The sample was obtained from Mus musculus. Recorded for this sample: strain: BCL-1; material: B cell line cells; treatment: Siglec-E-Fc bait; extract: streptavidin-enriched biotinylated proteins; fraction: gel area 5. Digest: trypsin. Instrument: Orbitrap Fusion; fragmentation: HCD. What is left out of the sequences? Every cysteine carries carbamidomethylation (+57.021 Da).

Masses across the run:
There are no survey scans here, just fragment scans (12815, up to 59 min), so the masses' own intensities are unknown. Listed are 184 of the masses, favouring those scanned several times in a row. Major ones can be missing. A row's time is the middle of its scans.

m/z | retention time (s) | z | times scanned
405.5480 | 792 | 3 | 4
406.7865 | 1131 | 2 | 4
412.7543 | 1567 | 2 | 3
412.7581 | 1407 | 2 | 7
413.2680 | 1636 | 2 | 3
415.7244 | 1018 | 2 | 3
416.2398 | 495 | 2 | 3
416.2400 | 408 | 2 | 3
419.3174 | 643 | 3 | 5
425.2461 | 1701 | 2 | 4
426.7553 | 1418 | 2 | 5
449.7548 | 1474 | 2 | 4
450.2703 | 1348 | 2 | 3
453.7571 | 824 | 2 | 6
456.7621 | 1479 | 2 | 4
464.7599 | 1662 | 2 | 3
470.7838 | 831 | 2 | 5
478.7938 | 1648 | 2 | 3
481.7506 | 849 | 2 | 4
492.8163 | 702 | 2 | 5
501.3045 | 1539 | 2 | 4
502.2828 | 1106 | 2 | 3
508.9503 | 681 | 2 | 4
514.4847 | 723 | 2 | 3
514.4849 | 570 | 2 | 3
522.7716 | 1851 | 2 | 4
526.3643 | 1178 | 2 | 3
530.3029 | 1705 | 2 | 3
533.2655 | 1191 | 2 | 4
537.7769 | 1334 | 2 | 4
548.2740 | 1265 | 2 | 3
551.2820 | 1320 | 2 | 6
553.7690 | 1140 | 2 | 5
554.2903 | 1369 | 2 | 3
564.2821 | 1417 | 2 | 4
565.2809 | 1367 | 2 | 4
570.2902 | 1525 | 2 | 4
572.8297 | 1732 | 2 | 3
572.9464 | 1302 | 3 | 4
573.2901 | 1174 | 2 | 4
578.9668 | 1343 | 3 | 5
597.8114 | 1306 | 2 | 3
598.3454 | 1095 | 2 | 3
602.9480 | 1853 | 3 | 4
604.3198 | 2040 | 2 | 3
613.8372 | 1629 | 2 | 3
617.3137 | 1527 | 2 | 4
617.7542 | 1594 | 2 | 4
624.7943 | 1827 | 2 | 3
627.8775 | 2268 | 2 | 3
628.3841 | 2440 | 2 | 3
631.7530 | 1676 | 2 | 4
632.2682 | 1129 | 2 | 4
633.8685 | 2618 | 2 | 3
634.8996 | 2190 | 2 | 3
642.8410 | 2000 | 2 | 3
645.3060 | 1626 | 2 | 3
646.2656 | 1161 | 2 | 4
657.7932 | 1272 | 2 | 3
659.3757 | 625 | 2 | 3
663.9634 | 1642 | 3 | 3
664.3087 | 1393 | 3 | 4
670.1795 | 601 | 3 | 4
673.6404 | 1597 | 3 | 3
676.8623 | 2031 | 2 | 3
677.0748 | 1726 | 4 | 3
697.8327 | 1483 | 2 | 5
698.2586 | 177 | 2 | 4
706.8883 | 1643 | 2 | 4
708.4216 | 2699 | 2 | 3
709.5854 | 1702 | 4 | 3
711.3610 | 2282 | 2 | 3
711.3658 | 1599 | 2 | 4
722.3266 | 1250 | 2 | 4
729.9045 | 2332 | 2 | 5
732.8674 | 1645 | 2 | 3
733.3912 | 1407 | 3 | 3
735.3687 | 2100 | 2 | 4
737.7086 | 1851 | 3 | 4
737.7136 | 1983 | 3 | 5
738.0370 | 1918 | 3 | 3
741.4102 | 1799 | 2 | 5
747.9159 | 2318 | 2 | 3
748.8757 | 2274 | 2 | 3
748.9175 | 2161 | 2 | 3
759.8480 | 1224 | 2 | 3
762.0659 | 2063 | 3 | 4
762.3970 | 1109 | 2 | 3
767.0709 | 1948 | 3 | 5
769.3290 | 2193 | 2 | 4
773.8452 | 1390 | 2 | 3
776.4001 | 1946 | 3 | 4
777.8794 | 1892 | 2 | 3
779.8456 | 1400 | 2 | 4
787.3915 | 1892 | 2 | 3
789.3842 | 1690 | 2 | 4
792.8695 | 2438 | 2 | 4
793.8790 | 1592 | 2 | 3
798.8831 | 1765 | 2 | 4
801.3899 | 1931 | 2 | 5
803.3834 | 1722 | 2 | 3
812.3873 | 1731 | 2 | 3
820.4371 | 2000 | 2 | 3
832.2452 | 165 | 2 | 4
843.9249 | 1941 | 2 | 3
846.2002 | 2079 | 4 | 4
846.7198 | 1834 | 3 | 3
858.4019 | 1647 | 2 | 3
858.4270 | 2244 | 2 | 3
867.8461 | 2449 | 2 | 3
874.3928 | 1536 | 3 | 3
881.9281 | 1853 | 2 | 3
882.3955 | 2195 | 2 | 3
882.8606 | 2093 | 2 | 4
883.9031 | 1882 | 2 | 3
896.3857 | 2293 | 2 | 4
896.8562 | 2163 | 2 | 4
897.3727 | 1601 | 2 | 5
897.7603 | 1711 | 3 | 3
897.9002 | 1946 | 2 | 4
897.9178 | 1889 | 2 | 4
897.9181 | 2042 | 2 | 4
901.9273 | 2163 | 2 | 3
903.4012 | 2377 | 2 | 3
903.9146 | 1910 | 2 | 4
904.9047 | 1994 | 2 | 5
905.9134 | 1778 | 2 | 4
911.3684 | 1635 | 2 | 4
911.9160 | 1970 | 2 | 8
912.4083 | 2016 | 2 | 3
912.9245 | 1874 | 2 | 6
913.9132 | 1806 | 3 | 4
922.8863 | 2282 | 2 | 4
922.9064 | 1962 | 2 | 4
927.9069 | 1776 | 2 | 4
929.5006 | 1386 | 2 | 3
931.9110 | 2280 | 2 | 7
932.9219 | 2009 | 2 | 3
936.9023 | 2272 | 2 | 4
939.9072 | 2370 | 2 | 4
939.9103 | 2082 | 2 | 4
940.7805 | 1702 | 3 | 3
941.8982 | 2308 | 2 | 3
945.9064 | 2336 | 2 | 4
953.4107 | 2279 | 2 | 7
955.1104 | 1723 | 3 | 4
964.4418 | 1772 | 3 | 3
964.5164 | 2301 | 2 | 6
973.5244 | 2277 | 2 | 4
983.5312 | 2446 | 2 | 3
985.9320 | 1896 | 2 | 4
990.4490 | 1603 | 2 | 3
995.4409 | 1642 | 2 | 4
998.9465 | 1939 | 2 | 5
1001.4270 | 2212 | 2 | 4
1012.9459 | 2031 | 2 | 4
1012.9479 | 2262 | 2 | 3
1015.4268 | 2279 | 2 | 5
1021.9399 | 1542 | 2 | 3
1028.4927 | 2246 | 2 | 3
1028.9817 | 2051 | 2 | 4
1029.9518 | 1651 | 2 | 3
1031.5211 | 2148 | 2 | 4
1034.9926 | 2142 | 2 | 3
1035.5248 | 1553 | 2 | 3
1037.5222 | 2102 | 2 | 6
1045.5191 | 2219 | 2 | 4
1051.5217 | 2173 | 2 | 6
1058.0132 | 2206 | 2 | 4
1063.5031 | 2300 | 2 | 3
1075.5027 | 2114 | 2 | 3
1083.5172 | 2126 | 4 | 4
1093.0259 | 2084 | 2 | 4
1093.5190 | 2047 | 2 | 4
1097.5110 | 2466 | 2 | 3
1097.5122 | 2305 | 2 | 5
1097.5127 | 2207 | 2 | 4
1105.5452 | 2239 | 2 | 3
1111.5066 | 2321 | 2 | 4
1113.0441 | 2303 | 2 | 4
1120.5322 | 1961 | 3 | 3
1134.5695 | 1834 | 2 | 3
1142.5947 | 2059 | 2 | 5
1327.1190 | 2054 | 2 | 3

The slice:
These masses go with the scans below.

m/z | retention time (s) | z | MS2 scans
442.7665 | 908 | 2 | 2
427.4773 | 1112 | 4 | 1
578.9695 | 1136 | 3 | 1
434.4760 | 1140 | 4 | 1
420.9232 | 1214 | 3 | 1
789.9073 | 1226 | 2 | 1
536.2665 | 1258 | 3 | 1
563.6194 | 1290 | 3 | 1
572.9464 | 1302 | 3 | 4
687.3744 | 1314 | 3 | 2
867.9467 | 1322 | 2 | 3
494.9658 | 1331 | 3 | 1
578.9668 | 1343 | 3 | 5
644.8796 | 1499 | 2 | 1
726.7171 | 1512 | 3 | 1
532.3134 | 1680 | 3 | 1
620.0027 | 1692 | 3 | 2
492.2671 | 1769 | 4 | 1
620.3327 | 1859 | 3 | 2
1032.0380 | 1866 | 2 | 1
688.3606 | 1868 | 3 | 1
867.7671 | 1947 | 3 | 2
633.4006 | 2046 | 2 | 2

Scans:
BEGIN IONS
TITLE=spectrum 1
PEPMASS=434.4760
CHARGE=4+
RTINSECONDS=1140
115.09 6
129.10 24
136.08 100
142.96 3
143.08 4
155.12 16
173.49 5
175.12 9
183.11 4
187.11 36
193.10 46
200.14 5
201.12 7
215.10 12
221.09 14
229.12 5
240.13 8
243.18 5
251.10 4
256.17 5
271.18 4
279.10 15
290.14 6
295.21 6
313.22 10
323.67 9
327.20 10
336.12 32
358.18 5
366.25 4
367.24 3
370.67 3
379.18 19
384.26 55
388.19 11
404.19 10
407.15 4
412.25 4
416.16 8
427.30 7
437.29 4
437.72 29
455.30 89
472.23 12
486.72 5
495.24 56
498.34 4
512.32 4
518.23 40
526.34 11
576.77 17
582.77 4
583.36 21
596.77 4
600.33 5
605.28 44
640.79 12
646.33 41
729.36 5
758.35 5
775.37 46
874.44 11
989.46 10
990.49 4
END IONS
Shortlist: {"KALAAAGYDVEKNNS[Formyl]R": 0.90}
Peak labels: y1+ (175.12), y2+ (290.14), y3+ (404.19), y4+ (518.23), y5+ (646.33), y5++ (323.67), y6+ (775.37), y6++ (388.19), y7+ (874.44), y7++ (437.72), y8+ (989.46), y8++ (495.24), y9++ (576.77), y10++ (605.28), y11++ (640.79), b2+ (200.14), b3+ (313.22), b4+ (384.26), b5+ (455.30), b6+ (526.34), b7+ (583.36), y4-NH3++ (251.10), y6-NH3+ (758.35), y6-H2O++ (379.18), y8-NH3++ (486.72), y10-NH3++ (596.77), b2-NH3+ (183.11), b3-H2O+ (295.21), b4-H2O+ (366.25), b4-NH3+ (367.24), b5-H2O+ (437.29), b12-H2O++ (600.33), a5+ (427.30), a6+ (498.34), int. AA-CO (115.09), int. AA (143.08), int. DV-CO (187.11), int. GY-CO (193.10), int. VE-CO (201.12), int. DV (215.10), int. GY (221.09), int. VE (229.12), int. ALA (256.17), int. YD (279.10), int. ALAA (327.20), int. GYD (336.12), immonium Y (136.08)

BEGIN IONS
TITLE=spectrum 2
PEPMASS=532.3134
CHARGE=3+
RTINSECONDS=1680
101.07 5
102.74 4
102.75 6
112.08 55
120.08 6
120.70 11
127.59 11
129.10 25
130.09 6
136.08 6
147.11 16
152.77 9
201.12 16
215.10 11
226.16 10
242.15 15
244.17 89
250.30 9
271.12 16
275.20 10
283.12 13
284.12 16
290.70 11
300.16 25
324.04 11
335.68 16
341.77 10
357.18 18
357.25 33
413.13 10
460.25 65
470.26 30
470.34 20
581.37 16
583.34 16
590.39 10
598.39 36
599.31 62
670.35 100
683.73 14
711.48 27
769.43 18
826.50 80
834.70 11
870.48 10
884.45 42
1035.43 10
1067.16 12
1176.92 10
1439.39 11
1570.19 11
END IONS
Shortlist: {"KADQK[Formyl]AVDLQILPK": 0.85, "something else": 0.15}
Peak labels: y1+ (147.11), y2+ (244.17), y3+ (357.25), y4+ (470.34), y5+ (598.39), y6+ (711.48), y7+ (826.50), b5+ (599.31), b5++ (300.16), b6+ (670.35), b6++ (335.68), b7+ (769.43), b8+ (884.45), y1-H2O+ (129.10), y1-NH3+ (130.09), y2-H2O+ (226.16), y5-NH3+ (581.37), int. VD (215.10), int. LQ (242.15), int. DLQ (357.18), int. DLQI (470.26), immonium Q (101.07)

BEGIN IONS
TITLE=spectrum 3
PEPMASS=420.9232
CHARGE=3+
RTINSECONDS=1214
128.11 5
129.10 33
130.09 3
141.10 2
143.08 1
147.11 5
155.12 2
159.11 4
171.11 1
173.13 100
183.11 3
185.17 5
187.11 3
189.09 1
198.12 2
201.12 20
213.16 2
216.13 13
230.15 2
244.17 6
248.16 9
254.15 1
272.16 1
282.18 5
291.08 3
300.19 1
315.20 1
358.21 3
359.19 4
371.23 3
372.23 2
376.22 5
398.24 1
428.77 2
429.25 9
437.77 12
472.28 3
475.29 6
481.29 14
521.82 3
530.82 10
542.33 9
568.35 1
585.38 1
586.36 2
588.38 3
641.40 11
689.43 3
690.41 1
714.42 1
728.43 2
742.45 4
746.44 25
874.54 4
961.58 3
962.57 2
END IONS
Shortlist: {"SLVSKGTLVQTK": 0.99}
Peak labels: y1+ (147.11), y2+ (248.16), y3+ (376.22), y4+ (475.29), y5+ (588.38), y6+ (689.43), y7+ (746.44), y8+ (874.54), y8++ (437.77), y9+ (961.58), y9++ (481.29), y10++ (530.82), b2+ (201.12), b3+ (300.19), y1-H2O+ (129.10), y1-NH3+ (130.09), y2-H2O+ (230.15), y3-H2O+ (358.21), y3-NH3+ (359.19), y7-H2O+ (728.43), y8-H2O++ (428.77), y9-H2O++ (472.28), y10-H2O++ (521.82), b2-H2O+ (183.11), b3-H2O+ (282.18), a2+ (173.13), int. VS-CO (159.11), int. LV-CO (185.17), int. VS (187.11), int. SK-H2O (198.12), int. LV (213.16), int. SK (216.13), int. GTL-H2O (254.15), int. GTL (272.16), int. VSK (315.20), int. GTLV (371.23), int. VSKG (372.23)

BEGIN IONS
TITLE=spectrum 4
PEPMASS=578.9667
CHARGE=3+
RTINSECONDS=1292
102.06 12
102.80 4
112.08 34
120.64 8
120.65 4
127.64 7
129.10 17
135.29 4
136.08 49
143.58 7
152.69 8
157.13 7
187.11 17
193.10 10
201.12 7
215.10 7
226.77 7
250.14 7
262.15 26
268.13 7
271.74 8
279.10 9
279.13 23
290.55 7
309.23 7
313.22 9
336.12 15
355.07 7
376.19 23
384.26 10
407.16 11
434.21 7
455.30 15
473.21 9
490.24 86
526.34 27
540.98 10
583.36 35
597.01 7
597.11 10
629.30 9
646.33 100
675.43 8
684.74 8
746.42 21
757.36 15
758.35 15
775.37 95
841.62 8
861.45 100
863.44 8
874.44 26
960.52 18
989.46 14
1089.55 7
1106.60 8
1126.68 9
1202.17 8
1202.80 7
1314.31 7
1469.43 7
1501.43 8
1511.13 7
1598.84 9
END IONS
Same neutral mass as scan 1, in a different charge state, but 3 min later. A modification may sit on another residue here, which would move the fragments between the two sites. Shared peaks include scan 1's b4+, b5+, b6+, b7+, y5+, y6+, y7+ and y8+.
Shortlist: {"KALAAAGYDVEK[Formyl]NNSR": 0.90}
Peak labels: y2+ (262.15), y3+ (376.19), y4+ (490.24), y5+ (646.33), y6+ (775.37), y7+ (874.44), y8+ (989.46), b3+ (313.22), b4+ (384.26), b5+ (455.30), b6+ (526.34), b7+ (583.36), b8+ (746.42), b9+ (861.45), b10+ (960.52), b11+ (1089.55), y4-NH3+ (473.21), y5-NH3+ (629.30), y6-H2O+ (757.36), y6-NH3+ (758.35), int. DV-CO (187.11), int. DV (215.10), int. YD (279.10), int. GYD (336.12), int. AGYD (407.16), immonium E (102.06), immonium Y (136.08)

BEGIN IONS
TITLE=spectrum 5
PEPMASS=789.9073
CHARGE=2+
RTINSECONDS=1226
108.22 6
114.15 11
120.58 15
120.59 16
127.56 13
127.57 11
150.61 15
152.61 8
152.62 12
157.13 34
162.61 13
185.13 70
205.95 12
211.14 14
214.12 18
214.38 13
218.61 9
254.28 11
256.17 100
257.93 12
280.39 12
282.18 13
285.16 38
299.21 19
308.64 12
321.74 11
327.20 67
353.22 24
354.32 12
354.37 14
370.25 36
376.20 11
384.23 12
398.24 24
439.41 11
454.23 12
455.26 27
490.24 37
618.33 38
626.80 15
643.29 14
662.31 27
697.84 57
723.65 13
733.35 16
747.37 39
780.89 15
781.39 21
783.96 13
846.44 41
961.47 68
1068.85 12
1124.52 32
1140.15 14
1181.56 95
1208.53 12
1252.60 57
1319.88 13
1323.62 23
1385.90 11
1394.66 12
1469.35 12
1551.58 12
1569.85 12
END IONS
Shortlist: {"ALAAAGYDVEKNNSR": 0.90}
Peak labels: y3+ (376.20), y4+ (490.24), y6+ (747.37), y7+ (846.44), y9+ (1124.52), y10+ (1181.56), y11+ (1252.60), y11++ (626.80), y12+ (1323.62), y12++ (662.31), y13+ (1394.66), y13++ (697.84), b2+ (185.13), b3+ (256.17), b4+ (327.20), b5+ (398.24), b6+ (455.26), b7+ (618.33), b8+ (733.35), b10+ (961.47), a2+ (157.13), a4+ (299.21), a5+ (370.25), prec-H2O++ (780.89), prec-NH3++ (781.39), int. AAA (214.12)

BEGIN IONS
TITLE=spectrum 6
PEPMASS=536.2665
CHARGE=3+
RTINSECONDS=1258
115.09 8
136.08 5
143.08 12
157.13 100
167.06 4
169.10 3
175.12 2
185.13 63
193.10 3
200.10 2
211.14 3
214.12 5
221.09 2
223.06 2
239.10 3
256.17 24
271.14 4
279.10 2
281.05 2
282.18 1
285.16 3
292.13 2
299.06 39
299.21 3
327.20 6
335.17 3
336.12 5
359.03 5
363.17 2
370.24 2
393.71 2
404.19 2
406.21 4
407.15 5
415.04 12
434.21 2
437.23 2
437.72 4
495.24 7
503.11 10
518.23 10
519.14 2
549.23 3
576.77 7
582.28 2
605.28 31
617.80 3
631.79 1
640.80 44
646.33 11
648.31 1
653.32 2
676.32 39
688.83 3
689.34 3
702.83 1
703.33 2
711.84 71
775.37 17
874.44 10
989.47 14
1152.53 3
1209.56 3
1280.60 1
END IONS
Compared with scan 5, this peptide measures about 27.98 Da heavier. The peaks in common include that scan's b2+, b3+ and b4+. Shifted by that mass, divided by the ion's charge: that scan's y7+ to 874.44, y10+ to 1209.56, y11+ to 1280.60, y11++ to 640.80, y12++ to 676.32.
Shortlist: {"ALAAAGYDVEKNNS[Formyl]R": 0.85, "something else": 0.15}
Peak labels: y1+ (175.12), y3+ (404.19), y4+ (518.23), y5+ (646.33), y6+ (775.37), y7+ (874.44), y7++ (437.72), y8+ (989.47), y8++ (495.24), y9+ (1152.53), y9++ (576.77), y10+ (1209.56), y10++ (605.28), y11+ (1280.60), y11++ (640.80), y12++ (676.32), y13++ (711.84), b2+ (185.13), b3+ (256.17), b4+ (327.20), y11-H2O++ (631.79), y13-H2O++ (702.83), y13-NH3++ (703.33), a2+ (157.13), a4+ (299.21), int. AA-CO (115.09), int. AA (143.08), int. GY-CO (193.10), int. AAG (200.10), int. AAA (214.12), int. GY (221.09), int. AAAG (271.14), int. YD (279.10), int. AGY (292.13), int. GYD (336.12), int. AAGY (363.17), immonium Y (136.08)

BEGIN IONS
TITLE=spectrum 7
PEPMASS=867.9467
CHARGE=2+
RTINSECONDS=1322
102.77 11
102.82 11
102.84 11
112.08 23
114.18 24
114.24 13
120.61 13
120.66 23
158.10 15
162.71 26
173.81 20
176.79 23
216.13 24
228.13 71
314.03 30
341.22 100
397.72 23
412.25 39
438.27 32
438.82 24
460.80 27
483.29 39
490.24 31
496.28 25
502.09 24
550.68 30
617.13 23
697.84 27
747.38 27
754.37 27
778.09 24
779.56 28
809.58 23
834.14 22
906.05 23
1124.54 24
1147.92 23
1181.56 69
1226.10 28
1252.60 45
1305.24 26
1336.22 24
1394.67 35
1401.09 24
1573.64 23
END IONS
Against scan 5, the neutral mass is about 156.08 Da heavier. The peaks in common include scan 5's y4+, y6+, y9+, y10+, y11+, y13+ and y13++. Moved by the same mass: scan 5's b3+ to 412.25 (b4+ here), b4+ to 483.29 (b5+ here).
Shortlist: {"K[Formyl]ALAAAGYDVEKNNSR": 0.90}
Peak labels: y4+ (490.24), y6+ (747.38), y9+ (1124.54), y10+ (1181.56), y11+ (1252.60), y13+ (1394.67), y13++ (697.84), y14++ (754.37), b2+ (228.13), b3+ (341.22), b4+ (412.25), b5+ (483.29)

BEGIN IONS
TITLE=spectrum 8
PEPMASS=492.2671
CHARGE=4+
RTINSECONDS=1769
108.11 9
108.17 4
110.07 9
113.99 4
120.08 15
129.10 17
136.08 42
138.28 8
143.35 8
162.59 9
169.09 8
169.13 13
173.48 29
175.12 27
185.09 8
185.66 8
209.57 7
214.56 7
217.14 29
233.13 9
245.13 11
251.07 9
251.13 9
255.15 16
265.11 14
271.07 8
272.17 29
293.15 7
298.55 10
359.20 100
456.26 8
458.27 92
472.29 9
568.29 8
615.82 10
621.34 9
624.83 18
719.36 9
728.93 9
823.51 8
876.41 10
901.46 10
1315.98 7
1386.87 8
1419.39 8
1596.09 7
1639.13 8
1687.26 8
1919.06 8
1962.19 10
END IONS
Shortlist: {"IMKVEYHFLSPYVSPR": 0.99}
Peak labels: y1+ (175.12), y2+ (272.17), y3+ (359.20), y4+ (458.27), y5+ (621.34), b2+ (245.13), b4+ (472.29), b7+ (901.46), b10++ (624.83), y2-NH3+ (255.15), b10-H2O++ (615.82), a2+ (217.14), int. SP (185.09), immonium H (110.07), immonium F (120.08), immonium Y (136.08)

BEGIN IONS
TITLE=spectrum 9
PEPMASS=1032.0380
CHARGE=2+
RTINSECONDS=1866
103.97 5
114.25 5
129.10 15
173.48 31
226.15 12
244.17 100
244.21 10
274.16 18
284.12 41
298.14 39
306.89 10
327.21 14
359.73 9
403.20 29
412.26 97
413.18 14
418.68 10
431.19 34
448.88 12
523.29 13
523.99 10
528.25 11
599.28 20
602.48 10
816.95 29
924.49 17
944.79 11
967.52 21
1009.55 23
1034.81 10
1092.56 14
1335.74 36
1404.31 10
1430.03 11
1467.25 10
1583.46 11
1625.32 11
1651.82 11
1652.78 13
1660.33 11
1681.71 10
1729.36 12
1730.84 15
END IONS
Shortlist: {"[Acetyl]-SGPFPAEPTKGPLAMQPAPK": 0.90}
Peak labels: y2+ (244.17), y4+ (412.26), y10+ (1009.55), y13+ (1335.74), y16++ (816.95), y19++ (967.52), b3+ (284.12), b4+ (431.19), b5+ (528.25), b6+ (599.28), b16+ (1651.82), y1-H2O+ (129.10), y5-NH3+ (523.29), b4-H2O+ (413.18), a4+ (403.20), int. PAE (298.14)

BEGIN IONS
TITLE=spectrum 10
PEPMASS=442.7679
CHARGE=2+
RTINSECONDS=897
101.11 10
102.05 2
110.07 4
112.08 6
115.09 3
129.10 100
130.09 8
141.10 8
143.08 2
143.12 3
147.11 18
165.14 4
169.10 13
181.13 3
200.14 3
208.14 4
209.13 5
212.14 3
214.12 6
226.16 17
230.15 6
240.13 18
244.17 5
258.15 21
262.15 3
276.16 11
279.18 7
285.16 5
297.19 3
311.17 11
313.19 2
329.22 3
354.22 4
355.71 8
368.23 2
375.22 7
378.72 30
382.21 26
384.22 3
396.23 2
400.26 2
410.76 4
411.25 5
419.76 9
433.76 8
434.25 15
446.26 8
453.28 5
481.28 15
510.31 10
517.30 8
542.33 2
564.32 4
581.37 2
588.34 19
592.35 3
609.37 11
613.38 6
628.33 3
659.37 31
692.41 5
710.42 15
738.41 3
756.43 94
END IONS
Shortlist: {"KPAAAAVT[Formyl]K": 0.90}
Peak labels: y1+ (147.11), y2+ (276.16), y3+ (375.22), y4+ (446.26), y5+ (517.30), y6+ (588.34), y7+ (659.37), y8+ (756.43), y8++ (378.72), b2+ (226.16), b3+ (297.19), b4+ (368.23), b6+ (510.31), b7+ (609.37), b8+ (738.41), y1-H2O+ (129.10), y1-NH3+ (130.09), y2-H2O+ (258.15), b2-H2O+ (208.14), b2-NH3+ (209.13), b3-H2O+ (279.18), b7-NH3+ (592.35), a1+ (101.11), a8+ (710.42), prec-H2O++ (433.76), prec-NH3++ (434.25), int. AA-CO (115.09), int. PA-CO (141.10), int. AA (143.08), int. PA (169.10), int. AAA (214.12), int. PAA (240.13), int. AAAA (285.16), int. PAAA (311.17), int. AAAV (313.19), int. PAAAA (382.21), int. PAAAAV (481.28)

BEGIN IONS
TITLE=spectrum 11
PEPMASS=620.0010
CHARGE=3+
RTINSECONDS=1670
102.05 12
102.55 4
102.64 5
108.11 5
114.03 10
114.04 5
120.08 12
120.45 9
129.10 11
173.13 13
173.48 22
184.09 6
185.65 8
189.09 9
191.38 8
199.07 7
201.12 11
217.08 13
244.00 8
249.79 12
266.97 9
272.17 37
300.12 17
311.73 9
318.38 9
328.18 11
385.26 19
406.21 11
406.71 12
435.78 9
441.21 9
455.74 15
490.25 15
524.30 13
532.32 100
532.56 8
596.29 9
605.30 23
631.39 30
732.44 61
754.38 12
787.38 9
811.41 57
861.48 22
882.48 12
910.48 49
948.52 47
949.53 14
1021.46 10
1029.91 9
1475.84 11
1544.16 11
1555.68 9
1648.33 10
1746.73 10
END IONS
Shortlist: {"NGRPVTEGVSETVFLPR": 0.99}
Peak labels: y2+ (272.17), y3+ (385.26), y4+ (532.32), y5+ (631.39), y6+ (732.44), y7+ (861.48), y8+ (948.52), b3+ (328.18), b5+ (524.30), b7+ (754.38), b8+ (811.41), b8++ (406.21), b9+ (910.48), b9++ (455.74), b10-H2O++ (490.25), b12-H2O++ (605.30), a9+ (882.48), int. VT-CO (173.13), int. SE-CO (189.09), int. SE-H2O (199.07), int. VT (201.12), int. SE (217.08), immonium E (102.05), immonium F (120.08)

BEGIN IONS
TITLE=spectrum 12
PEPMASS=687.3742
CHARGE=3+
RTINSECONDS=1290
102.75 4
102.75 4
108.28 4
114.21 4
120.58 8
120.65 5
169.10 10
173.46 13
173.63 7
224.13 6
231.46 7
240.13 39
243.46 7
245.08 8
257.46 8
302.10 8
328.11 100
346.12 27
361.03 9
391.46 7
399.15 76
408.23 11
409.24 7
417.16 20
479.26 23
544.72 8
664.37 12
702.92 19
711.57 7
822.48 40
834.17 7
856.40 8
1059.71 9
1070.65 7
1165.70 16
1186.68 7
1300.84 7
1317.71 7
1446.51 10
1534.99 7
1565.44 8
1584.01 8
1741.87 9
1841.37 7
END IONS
Shortlist: {"[Formyl]-SETAPAAPAAPAPAEKTPVKK": 0.25, "S[Formyl]ETAPAAPAAPAPAEKTPVKK": 0.15, "something else": 0.60}
Too few site-determining ions to place the modification firmly.
Peak labels, assuming the first: y11+ (1165.70), y14++ (702.92), y17++ (822.48), b2+ (245.08), b3+ (346.12), b4+ (417.16), b3-H2O+ (328.11), b4-H2O+ (399.15), int. AP (169.10), int. APA (240.13), int. PAAPAA (479.26)

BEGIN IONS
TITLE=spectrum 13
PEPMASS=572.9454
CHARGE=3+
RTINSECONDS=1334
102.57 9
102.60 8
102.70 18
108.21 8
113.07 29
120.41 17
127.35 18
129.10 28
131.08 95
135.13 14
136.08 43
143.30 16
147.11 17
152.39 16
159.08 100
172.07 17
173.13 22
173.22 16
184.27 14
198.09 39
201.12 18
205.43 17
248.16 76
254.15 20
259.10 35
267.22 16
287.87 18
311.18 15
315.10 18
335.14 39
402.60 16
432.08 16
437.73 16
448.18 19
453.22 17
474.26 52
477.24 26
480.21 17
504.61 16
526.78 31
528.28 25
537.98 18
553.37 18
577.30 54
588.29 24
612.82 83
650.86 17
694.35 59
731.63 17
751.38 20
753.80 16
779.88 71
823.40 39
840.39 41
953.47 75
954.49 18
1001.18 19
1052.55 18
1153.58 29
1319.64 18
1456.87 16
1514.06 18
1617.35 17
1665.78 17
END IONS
Shortlist: {"ASGNYATVIS[Formyl]HNPETK": 0.90}
Peak labels: y1+ (147.11), y2+ (248.16), y4+ (474.26), y5+ (588.29), y7+ (840.39), y8+ (953.47), y8++ (477.24), y9+ (1052.55), y9++ (526.78), y10+ (1153.58), y10++ (577.30), y11++ (612.82), y12++ (694.35), y14++ (779.88), y15++ (823.40), b2+ (159.08), y1-H2O+ (129.10), b3-H2O+ (198.09), a2+ (131.08), int. GN (172.07), int. TV-CO (173.13), int. TV (201.12), int. SGN (259.10), int. GNY (335.14), immonium Y (136.08)

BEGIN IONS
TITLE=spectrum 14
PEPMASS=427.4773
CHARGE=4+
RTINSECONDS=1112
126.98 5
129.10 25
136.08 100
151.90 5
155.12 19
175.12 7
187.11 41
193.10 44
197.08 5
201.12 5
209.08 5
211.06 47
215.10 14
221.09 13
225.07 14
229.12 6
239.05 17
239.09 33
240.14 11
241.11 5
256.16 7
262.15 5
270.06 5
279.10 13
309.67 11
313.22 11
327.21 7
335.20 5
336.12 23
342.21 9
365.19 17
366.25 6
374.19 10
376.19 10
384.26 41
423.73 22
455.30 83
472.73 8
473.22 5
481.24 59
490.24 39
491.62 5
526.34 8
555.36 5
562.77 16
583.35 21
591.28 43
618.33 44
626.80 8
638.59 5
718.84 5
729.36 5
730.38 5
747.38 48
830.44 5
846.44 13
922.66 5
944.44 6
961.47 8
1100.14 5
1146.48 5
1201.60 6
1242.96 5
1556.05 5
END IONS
Against scan 1, the neutral mass is about 27.99 Da lighter. Recurring here: scan 1's b3+, b4+, b5+, b6+, b7+ and y1+. Shifted by that mass, divided by the ion's charge: that scan's y2+ to 262.15, y3+ to 376.19, y4+ to 490.24, y5+ to 618.33, y5++ to 309.67.
Shortlist: {"KALAAAGYDVEKNNSR": 0.99}
Peak labels: y1+ (175.12), y2+ (262.15), y3+ (376.19), y4+ (490.24), y5+ (618.33), y5++ (309.67), y6+ (747.38), y6++ (374.19), y7+ (846.44), y7++ (423.73), y8+ (961.47), y8++ (481.24), y9++ (562.77), y10++ (591.28), y11++ (626.80), b3+ (313.22), b4+ (384.26), b5+ (455.30), b6+ (526.34), b7+ (583.35), y6-H2O+ (729.36), y6-H2O++ (365.19), y8-NH3+ (944.44), y8-NH3++ (472.73), b4-H2O+ (366.25), int. DV-CO (187.11), int. GY-CO (193.10), int. VE-CO (201.12), int. DV (215.10), int. GY (221.09), int. VE (229.12), int. ALA (256.16), int. YD (279.10), int. ALAA (327.21), int. GYD (336.12), immonium Y (136.08)

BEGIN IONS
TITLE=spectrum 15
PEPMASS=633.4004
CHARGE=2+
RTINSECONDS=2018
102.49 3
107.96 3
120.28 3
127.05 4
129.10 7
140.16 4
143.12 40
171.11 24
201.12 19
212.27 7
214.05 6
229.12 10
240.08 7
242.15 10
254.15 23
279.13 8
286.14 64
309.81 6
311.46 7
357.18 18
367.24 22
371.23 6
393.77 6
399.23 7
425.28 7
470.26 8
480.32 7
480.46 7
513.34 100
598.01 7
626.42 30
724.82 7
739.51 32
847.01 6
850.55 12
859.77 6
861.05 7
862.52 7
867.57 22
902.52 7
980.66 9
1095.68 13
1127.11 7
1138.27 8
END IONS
Shortlist: {"AVDLQILPK[Formyl]IK": 0.85, "something else": 0.15}
Peak labels: y4+ (513.34), y5+ (626.42), y6+ (739.51), y7+ (867.57), y8+ (980.66), y9+ (1095.68), b2+ (171.11), b3+ (286.14), b4+ (399.23), y1-H2O+ (129.10), a2+ (143.12), int. DL-CO (201.12), int. DL (229.12), int. LQ (242.15), int. PK[Formyl] (254.15), int. DLQ (357.18), int. LPK[Formyl] (367.24), int. DLQI (470.26), int. ILPK[Formyl] (480.32)

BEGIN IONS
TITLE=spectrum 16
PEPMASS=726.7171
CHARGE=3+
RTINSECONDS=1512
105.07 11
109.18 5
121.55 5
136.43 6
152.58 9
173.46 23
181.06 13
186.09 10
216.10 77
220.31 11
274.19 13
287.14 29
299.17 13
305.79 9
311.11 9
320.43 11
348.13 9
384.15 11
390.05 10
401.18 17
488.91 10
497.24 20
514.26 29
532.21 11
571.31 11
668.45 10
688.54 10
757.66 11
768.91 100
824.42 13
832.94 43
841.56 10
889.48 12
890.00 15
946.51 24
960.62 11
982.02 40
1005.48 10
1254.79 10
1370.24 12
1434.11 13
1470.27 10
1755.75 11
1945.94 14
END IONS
Shortlist: {"SQANLQPELGRPQAGEVEVR": 0.90}
Peak labels: y2+ (274.19), y14++ (768.91), y15++ (832.94), y16++ (889.48), y17++ (946.51), y18++ (982.02), b2+ (216.10), b3+ (287.14), b4+ (401.18), b5+ (514.26), y15-NH3++ (824.42), b4-NH3+ (384.15), b5-NH3+ (497.24), int. AN (186.09), int. ANL (299.17)

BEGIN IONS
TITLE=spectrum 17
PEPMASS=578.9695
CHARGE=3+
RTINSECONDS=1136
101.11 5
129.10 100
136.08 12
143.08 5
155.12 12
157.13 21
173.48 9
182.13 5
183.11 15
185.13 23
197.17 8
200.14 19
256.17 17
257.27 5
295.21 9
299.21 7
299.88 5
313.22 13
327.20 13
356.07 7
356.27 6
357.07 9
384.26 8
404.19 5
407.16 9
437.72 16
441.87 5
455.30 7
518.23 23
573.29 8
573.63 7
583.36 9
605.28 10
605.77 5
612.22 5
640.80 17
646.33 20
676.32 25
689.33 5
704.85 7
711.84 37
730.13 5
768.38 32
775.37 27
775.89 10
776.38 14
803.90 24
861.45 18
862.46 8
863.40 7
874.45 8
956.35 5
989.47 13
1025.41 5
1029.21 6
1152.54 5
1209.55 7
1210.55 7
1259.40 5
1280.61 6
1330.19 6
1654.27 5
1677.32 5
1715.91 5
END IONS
The same precursor as scan 4, but 3 min earlier. A modification may sit on another residue here, which would move the fragments between the two sites. The peaks in common include that scan's b4+, b5+, b7+, b9+, y5+, y6+, y7+ and y8+.
Shortlist: {"KALAAAGYDVEKNNS[Formyl]R": 0.85, "something else": 0.15}
Peak labels: y3+ (404.19), y4+ (518.23), y5+ (646.33), y6+ (775.37), y7+ (874.45), y7++ (437.72), y8+ (989.47), y9+ (1152.54), y10+ (1209.55), y10++ (605.28), y11+ (1280.61), y11++ (640.80), y12++ (676.32), y13++ (711.84), y14++ (768.38), y15++ (803.90), b2+ (200.14), b3+ (313.22), b4+ (384.26), b5+ (455.30), b7+ (583.36), b9+ (861.45), b2-H2O+ (182.13), b2-NH3+ (183.11), b3-H2O+ (295.21), a1+ (101.11), a4+ (356.27), prec-NH3+++ (573.29), int. AA (143.08), int. AL-CO (157.13), int. AL (185.13), int. ALA (256.17), int. ALAA (327.20), int. AGYD (407.16), immonium Y (136.08), y10+ isotope (1210.55)

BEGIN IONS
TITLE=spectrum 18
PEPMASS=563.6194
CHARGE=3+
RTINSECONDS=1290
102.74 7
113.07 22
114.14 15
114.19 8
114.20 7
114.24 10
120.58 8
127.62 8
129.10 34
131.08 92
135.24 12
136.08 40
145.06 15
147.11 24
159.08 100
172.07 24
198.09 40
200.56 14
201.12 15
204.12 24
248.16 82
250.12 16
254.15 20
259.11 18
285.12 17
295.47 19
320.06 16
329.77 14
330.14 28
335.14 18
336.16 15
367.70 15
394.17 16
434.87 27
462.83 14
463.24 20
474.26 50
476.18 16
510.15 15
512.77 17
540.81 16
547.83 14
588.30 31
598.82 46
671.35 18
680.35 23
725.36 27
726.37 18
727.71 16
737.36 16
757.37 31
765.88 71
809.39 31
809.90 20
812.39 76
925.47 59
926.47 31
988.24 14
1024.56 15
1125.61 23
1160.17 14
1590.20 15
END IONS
Against scan 13, the neutral mass is about 27.98 Da lighter. Recurring here: scan 13's b2+, y1+, y2+, y4+ and y5+. Shifted by that mass, divided by the ion's charge: scan 13's y8+ to 925.47, y9+ to 1024.56, y10+ to 1125.61, y11++ to 598.82, y12++ to 680.35.
Shortlist: {"ASGNYATVISHNPETK": 0.99}
Peak labels: y1+ (147.11), y2+ (248.16), y4+ (474.26), y5+ (588.30), y6+ (725.36), y7+ (812.39), y8+ (925.47), y8++ (463.24), y9+ (1024.56), y9++ (512.77), y10+ (1125.61), y11++ (598.82), y12++ (680.35), y13++ (737.36), y14++ (765.88), y15++ (809.39), b2+ (159.08), b4+ (330.14), y1-H2O+ (129.10), y12-H2O++ (671.35), y14-NH3++ (757.37), b3-H2O+ (198.09), b5-NH3+ (476.18), a2+ (131.08), int. SG (145.06), int. GN (172.07), int. TV (201.12), int. SGN (259.11), int. GNY (335.14), int. YAT (336.16), immonium Y (136.08)

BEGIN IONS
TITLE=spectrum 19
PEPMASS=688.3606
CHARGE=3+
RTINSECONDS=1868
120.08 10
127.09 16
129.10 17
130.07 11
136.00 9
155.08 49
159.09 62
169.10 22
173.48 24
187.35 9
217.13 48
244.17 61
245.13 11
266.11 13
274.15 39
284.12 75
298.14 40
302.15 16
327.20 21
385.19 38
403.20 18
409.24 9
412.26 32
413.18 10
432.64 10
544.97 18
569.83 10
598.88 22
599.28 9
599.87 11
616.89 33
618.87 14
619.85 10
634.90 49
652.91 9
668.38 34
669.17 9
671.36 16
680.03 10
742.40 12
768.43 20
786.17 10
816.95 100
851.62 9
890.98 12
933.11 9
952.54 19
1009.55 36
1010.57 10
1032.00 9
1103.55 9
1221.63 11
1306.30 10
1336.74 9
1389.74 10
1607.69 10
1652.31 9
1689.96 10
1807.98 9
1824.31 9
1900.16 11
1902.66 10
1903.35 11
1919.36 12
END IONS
Same neutral mass as scan 9, at another charge and at about the same time. Recurring here: scan 9's b3+, b6+, y2+, y4+, y10+ and y16++.
Shortlist: {"[Acetyl]-SGPFPAEPTKGPLAMQPAPK": 0.99}
Peak labels: y2+ (244.17), y4+ (412.26), y6+ (671.36), y7+ (742.40), y9+ (952.54), y10+ (1009.55), y12++ (619.85), y13++ (668.38), y15++ (768.43), y16++ (816.95), b3+ (284.12), b6+ (599.28), y1-H2O+ (129.10), b3-H2O+ (266.11), b4-H2O+ (413.18), int. PAE (298.14), int. GPF (302.15), int. PTK (327.20), immonium F (120.08)

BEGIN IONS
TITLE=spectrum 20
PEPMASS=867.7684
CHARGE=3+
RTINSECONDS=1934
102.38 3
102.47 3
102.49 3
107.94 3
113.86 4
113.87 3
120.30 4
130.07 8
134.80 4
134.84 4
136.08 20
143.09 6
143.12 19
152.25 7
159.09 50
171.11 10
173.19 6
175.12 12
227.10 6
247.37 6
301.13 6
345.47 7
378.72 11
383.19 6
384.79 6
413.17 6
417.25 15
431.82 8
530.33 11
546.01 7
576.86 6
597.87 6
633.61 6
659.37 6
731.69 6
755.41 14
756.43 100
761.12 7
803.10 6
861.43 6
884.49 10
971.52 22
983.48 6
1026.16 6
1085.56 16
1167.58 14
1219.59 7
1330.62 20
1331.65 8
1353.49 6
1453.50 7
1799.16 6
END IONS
Shortlist: {"AVT[Formyl]ELGRPDAEYWNSQPEILER": 0.35, "[Formyl]-AVTELGRPDAEYWNSQPEILER": 0.05, "something else": 0.60}
Too few site-determining ions to place the modification firmly.
Peak labels, assuming the first: y1+ (175.12), y3+ (417.25), y4+ (530.33), y5+ (659.37), y6+ (756.43), y6++ (378.72), y7+ (884.49), y8+ (971.52), y9+ (1085.56), b2+ (171.11), b7+ (755.41), b11+ (1167.58), b12+ (1330.62), a2+ (143.12), int. PE (227.10), int. WN (301.13), int. PDAE (413.17), immonium Y (136.08), immonium W (159.09)

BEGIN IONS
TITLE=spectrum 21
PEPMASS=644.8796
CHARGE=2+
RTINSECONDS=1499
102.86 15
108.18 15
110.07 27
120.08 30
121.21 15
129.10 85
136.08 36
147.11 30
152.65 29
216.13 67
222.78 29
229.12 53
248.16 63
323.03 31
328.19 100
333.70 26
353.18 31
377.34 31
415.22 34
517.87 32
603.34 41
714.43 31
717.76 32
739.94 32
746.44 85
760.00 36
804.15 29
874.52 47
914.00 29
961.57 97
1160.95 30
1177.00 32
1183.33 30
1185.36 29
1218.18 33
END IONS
Compared with scan 3, this peptide measures about 28.00 Da heavier. Shared peaks include scan 3's y1+, y2+, y7+, y8+ and y9+. Moved by the same mass: scan 3's b2+ to 229.12, b3+ to 328.19.
Shortlist: {"[Formyl]-SLVSKGTLVQTK": 0.80, "S[Formyl]LVSKGTLVQTK": 0.10}
Too few site-determining ions to place the modification firmly.
Peak labels, assuming the first: y1+ (147.11), y2+ (248.16), y7+ (746.44), y8+ (874.52), y9+ (961.57), b2+ (229.12), b3+ (328.19), b4+ (415.22), y1-H2O+ (129.10)

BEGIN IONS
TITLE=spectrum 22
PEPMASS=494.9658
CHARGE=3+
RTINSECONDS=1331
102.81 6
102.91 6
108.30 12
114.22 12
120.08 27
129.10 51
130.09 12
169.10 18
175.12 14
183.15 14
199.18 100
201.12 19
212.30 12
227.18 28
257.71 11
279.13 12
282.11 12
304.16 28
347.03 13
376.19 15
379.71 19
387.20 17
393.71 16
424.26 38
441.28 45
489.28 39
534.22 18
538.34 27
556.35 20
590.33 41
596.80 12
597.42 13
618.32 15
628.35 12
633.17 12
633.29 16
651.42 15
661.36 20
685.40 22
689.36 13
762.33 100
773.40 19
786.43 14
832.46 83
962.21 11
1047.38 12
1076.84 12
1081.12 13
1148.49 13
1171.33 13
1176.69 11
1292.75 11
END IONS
Shortlist: {"KVVNPLFEK[Formyl]RPK": 0.85, "something else": 0.15}
Peak labels: y4+ (556.35), y5+ (685.40), y6+ (832.46), y10++ (628.35), b4+ (441.28), b5+ (538.34), b6+ (651.42), y1-H2O+ (129.10), y1-NH3+ (130.09), b4-NH3+ (424.26), prec-NH3+++ (489.28), immonium F (120.08)

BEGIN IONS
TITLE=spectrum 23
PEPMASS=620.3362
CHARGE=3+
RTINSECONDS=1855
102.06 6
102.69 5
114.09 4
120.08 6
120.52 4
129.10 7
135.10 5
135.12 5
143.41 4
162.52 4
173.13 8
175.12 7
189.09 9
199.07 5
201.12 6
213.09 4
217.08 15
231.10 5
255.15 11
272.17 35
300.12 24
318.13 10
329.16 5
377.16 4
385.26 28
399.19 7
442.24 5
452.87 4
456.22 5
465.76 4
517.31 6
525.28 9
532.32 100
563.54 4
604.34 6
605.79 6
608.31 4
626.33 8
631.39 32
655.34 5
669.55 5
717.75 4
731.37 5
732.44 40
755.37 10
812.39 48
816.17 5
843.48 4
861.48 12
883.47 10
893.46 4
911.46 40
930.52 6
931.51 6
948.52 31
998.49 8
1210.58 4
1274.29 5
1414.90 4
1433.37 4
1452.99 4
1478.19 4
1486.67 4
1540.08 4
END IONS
Against scan 11, this peptide measures about 1.01 Da heavier. Shared peaks include scan 11's y2+, y3+, y4+, y5+, y6+, y7+ and y8+. Shifted by that mass: scan 11's b7+ to 755.37.
Shortlist: {"N[Deamidated]GRPVTEGVSETVFLPR": 0.90}
Peak labels: y1+ (175.12), y2+ (272.17), y3+ (385.26), y4+ (532.32), y5+ (631.39), y6+ (732.44), y7+ (861.48), y8+ (948.52), b3+ (329.16), b5+ (525.28), b6+ (626.33), b7+ (755.37), b8+ (812.39), b9+ (911.46), b10+ (998.49), y2-NH3+ (255.15), y7-H2O+ (843.48), y8-H2O+ (930.52), y8-H2O++ (465.76), b6-H2O+ (608.31), b12-H2O+ (1210.58), b12-H2O++ (605.79), a9+ (883.47), int. VT-CO (173.13), int. SE-CO (189.09), int. SE-H2O (199.07), int. VT (201.12), int. TE-H2O (213.09), int. SE (217.08), int. TE (231.10), int. SET-H2O (300.12), int. SET (318.13), immonium E (102.06), immonium F (120.08)

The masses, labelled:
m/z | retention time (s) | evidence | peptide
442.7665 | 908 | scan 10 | KPAAAAVT[Formyl]K
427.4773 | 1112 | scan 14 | KALAAAGYDVEKNNSR
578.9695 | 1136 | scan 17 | KALAAAGYDVEKNNS[Formyl]R
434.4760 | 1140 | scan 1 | KALAAAGYDVEKNNS[Formyl]R
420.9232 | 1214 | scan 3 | SLVSKGTLVQTK
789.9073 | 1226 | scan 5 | ALAAAGYDVEKNNSR
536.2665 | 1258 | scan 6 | ALAAAGYDVEKNNS[Formyl]R
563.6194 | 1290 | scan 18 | ASGNYATVISHNPETK
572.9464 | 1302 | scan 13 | ASGNYATVIS[Formyl]HNPETK
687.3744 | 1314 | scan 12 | [Formyl]-SETAPAAPAAPAPAEKTPVKK (only a guess)
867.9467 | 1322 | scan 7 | K[Formyl]ALAAAGYDVEKNNSR
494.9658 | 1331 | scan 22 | KVVNPLFEK[Formyl]RPK
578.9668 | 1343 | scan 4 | KALAAAGYDVEK[Formyl]NNSR
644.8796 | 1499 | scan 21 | [Formyl]-SLVSKGTLVQTK (site uncertain)
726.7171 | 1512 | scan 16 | SQANLQPELGRPQAGEVEVR
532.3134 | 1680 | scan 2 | KADQK[Formyl]AVDLQILPK
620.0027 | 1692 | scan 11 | NGRPVTEGVSETVFLPR
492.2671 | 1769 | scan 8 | IMKVEYHFLSPYVSPR
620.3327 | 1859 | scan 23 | N[Deamidated]GRPVTEGVSETVFLPR
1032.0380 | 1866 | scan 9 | [Acetyl]-SGPFPAEPTKGPLAMQPAPK
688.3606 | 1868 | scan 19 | [Acetyl]-SGPFPAEPTKGPLAMQPAPK
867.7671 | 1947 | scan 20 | AVT[Formyl]ELGRPDAEYWNSQPEILER (only a guess)
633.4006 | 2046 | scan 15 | AVDLQILPK[Formyl]IK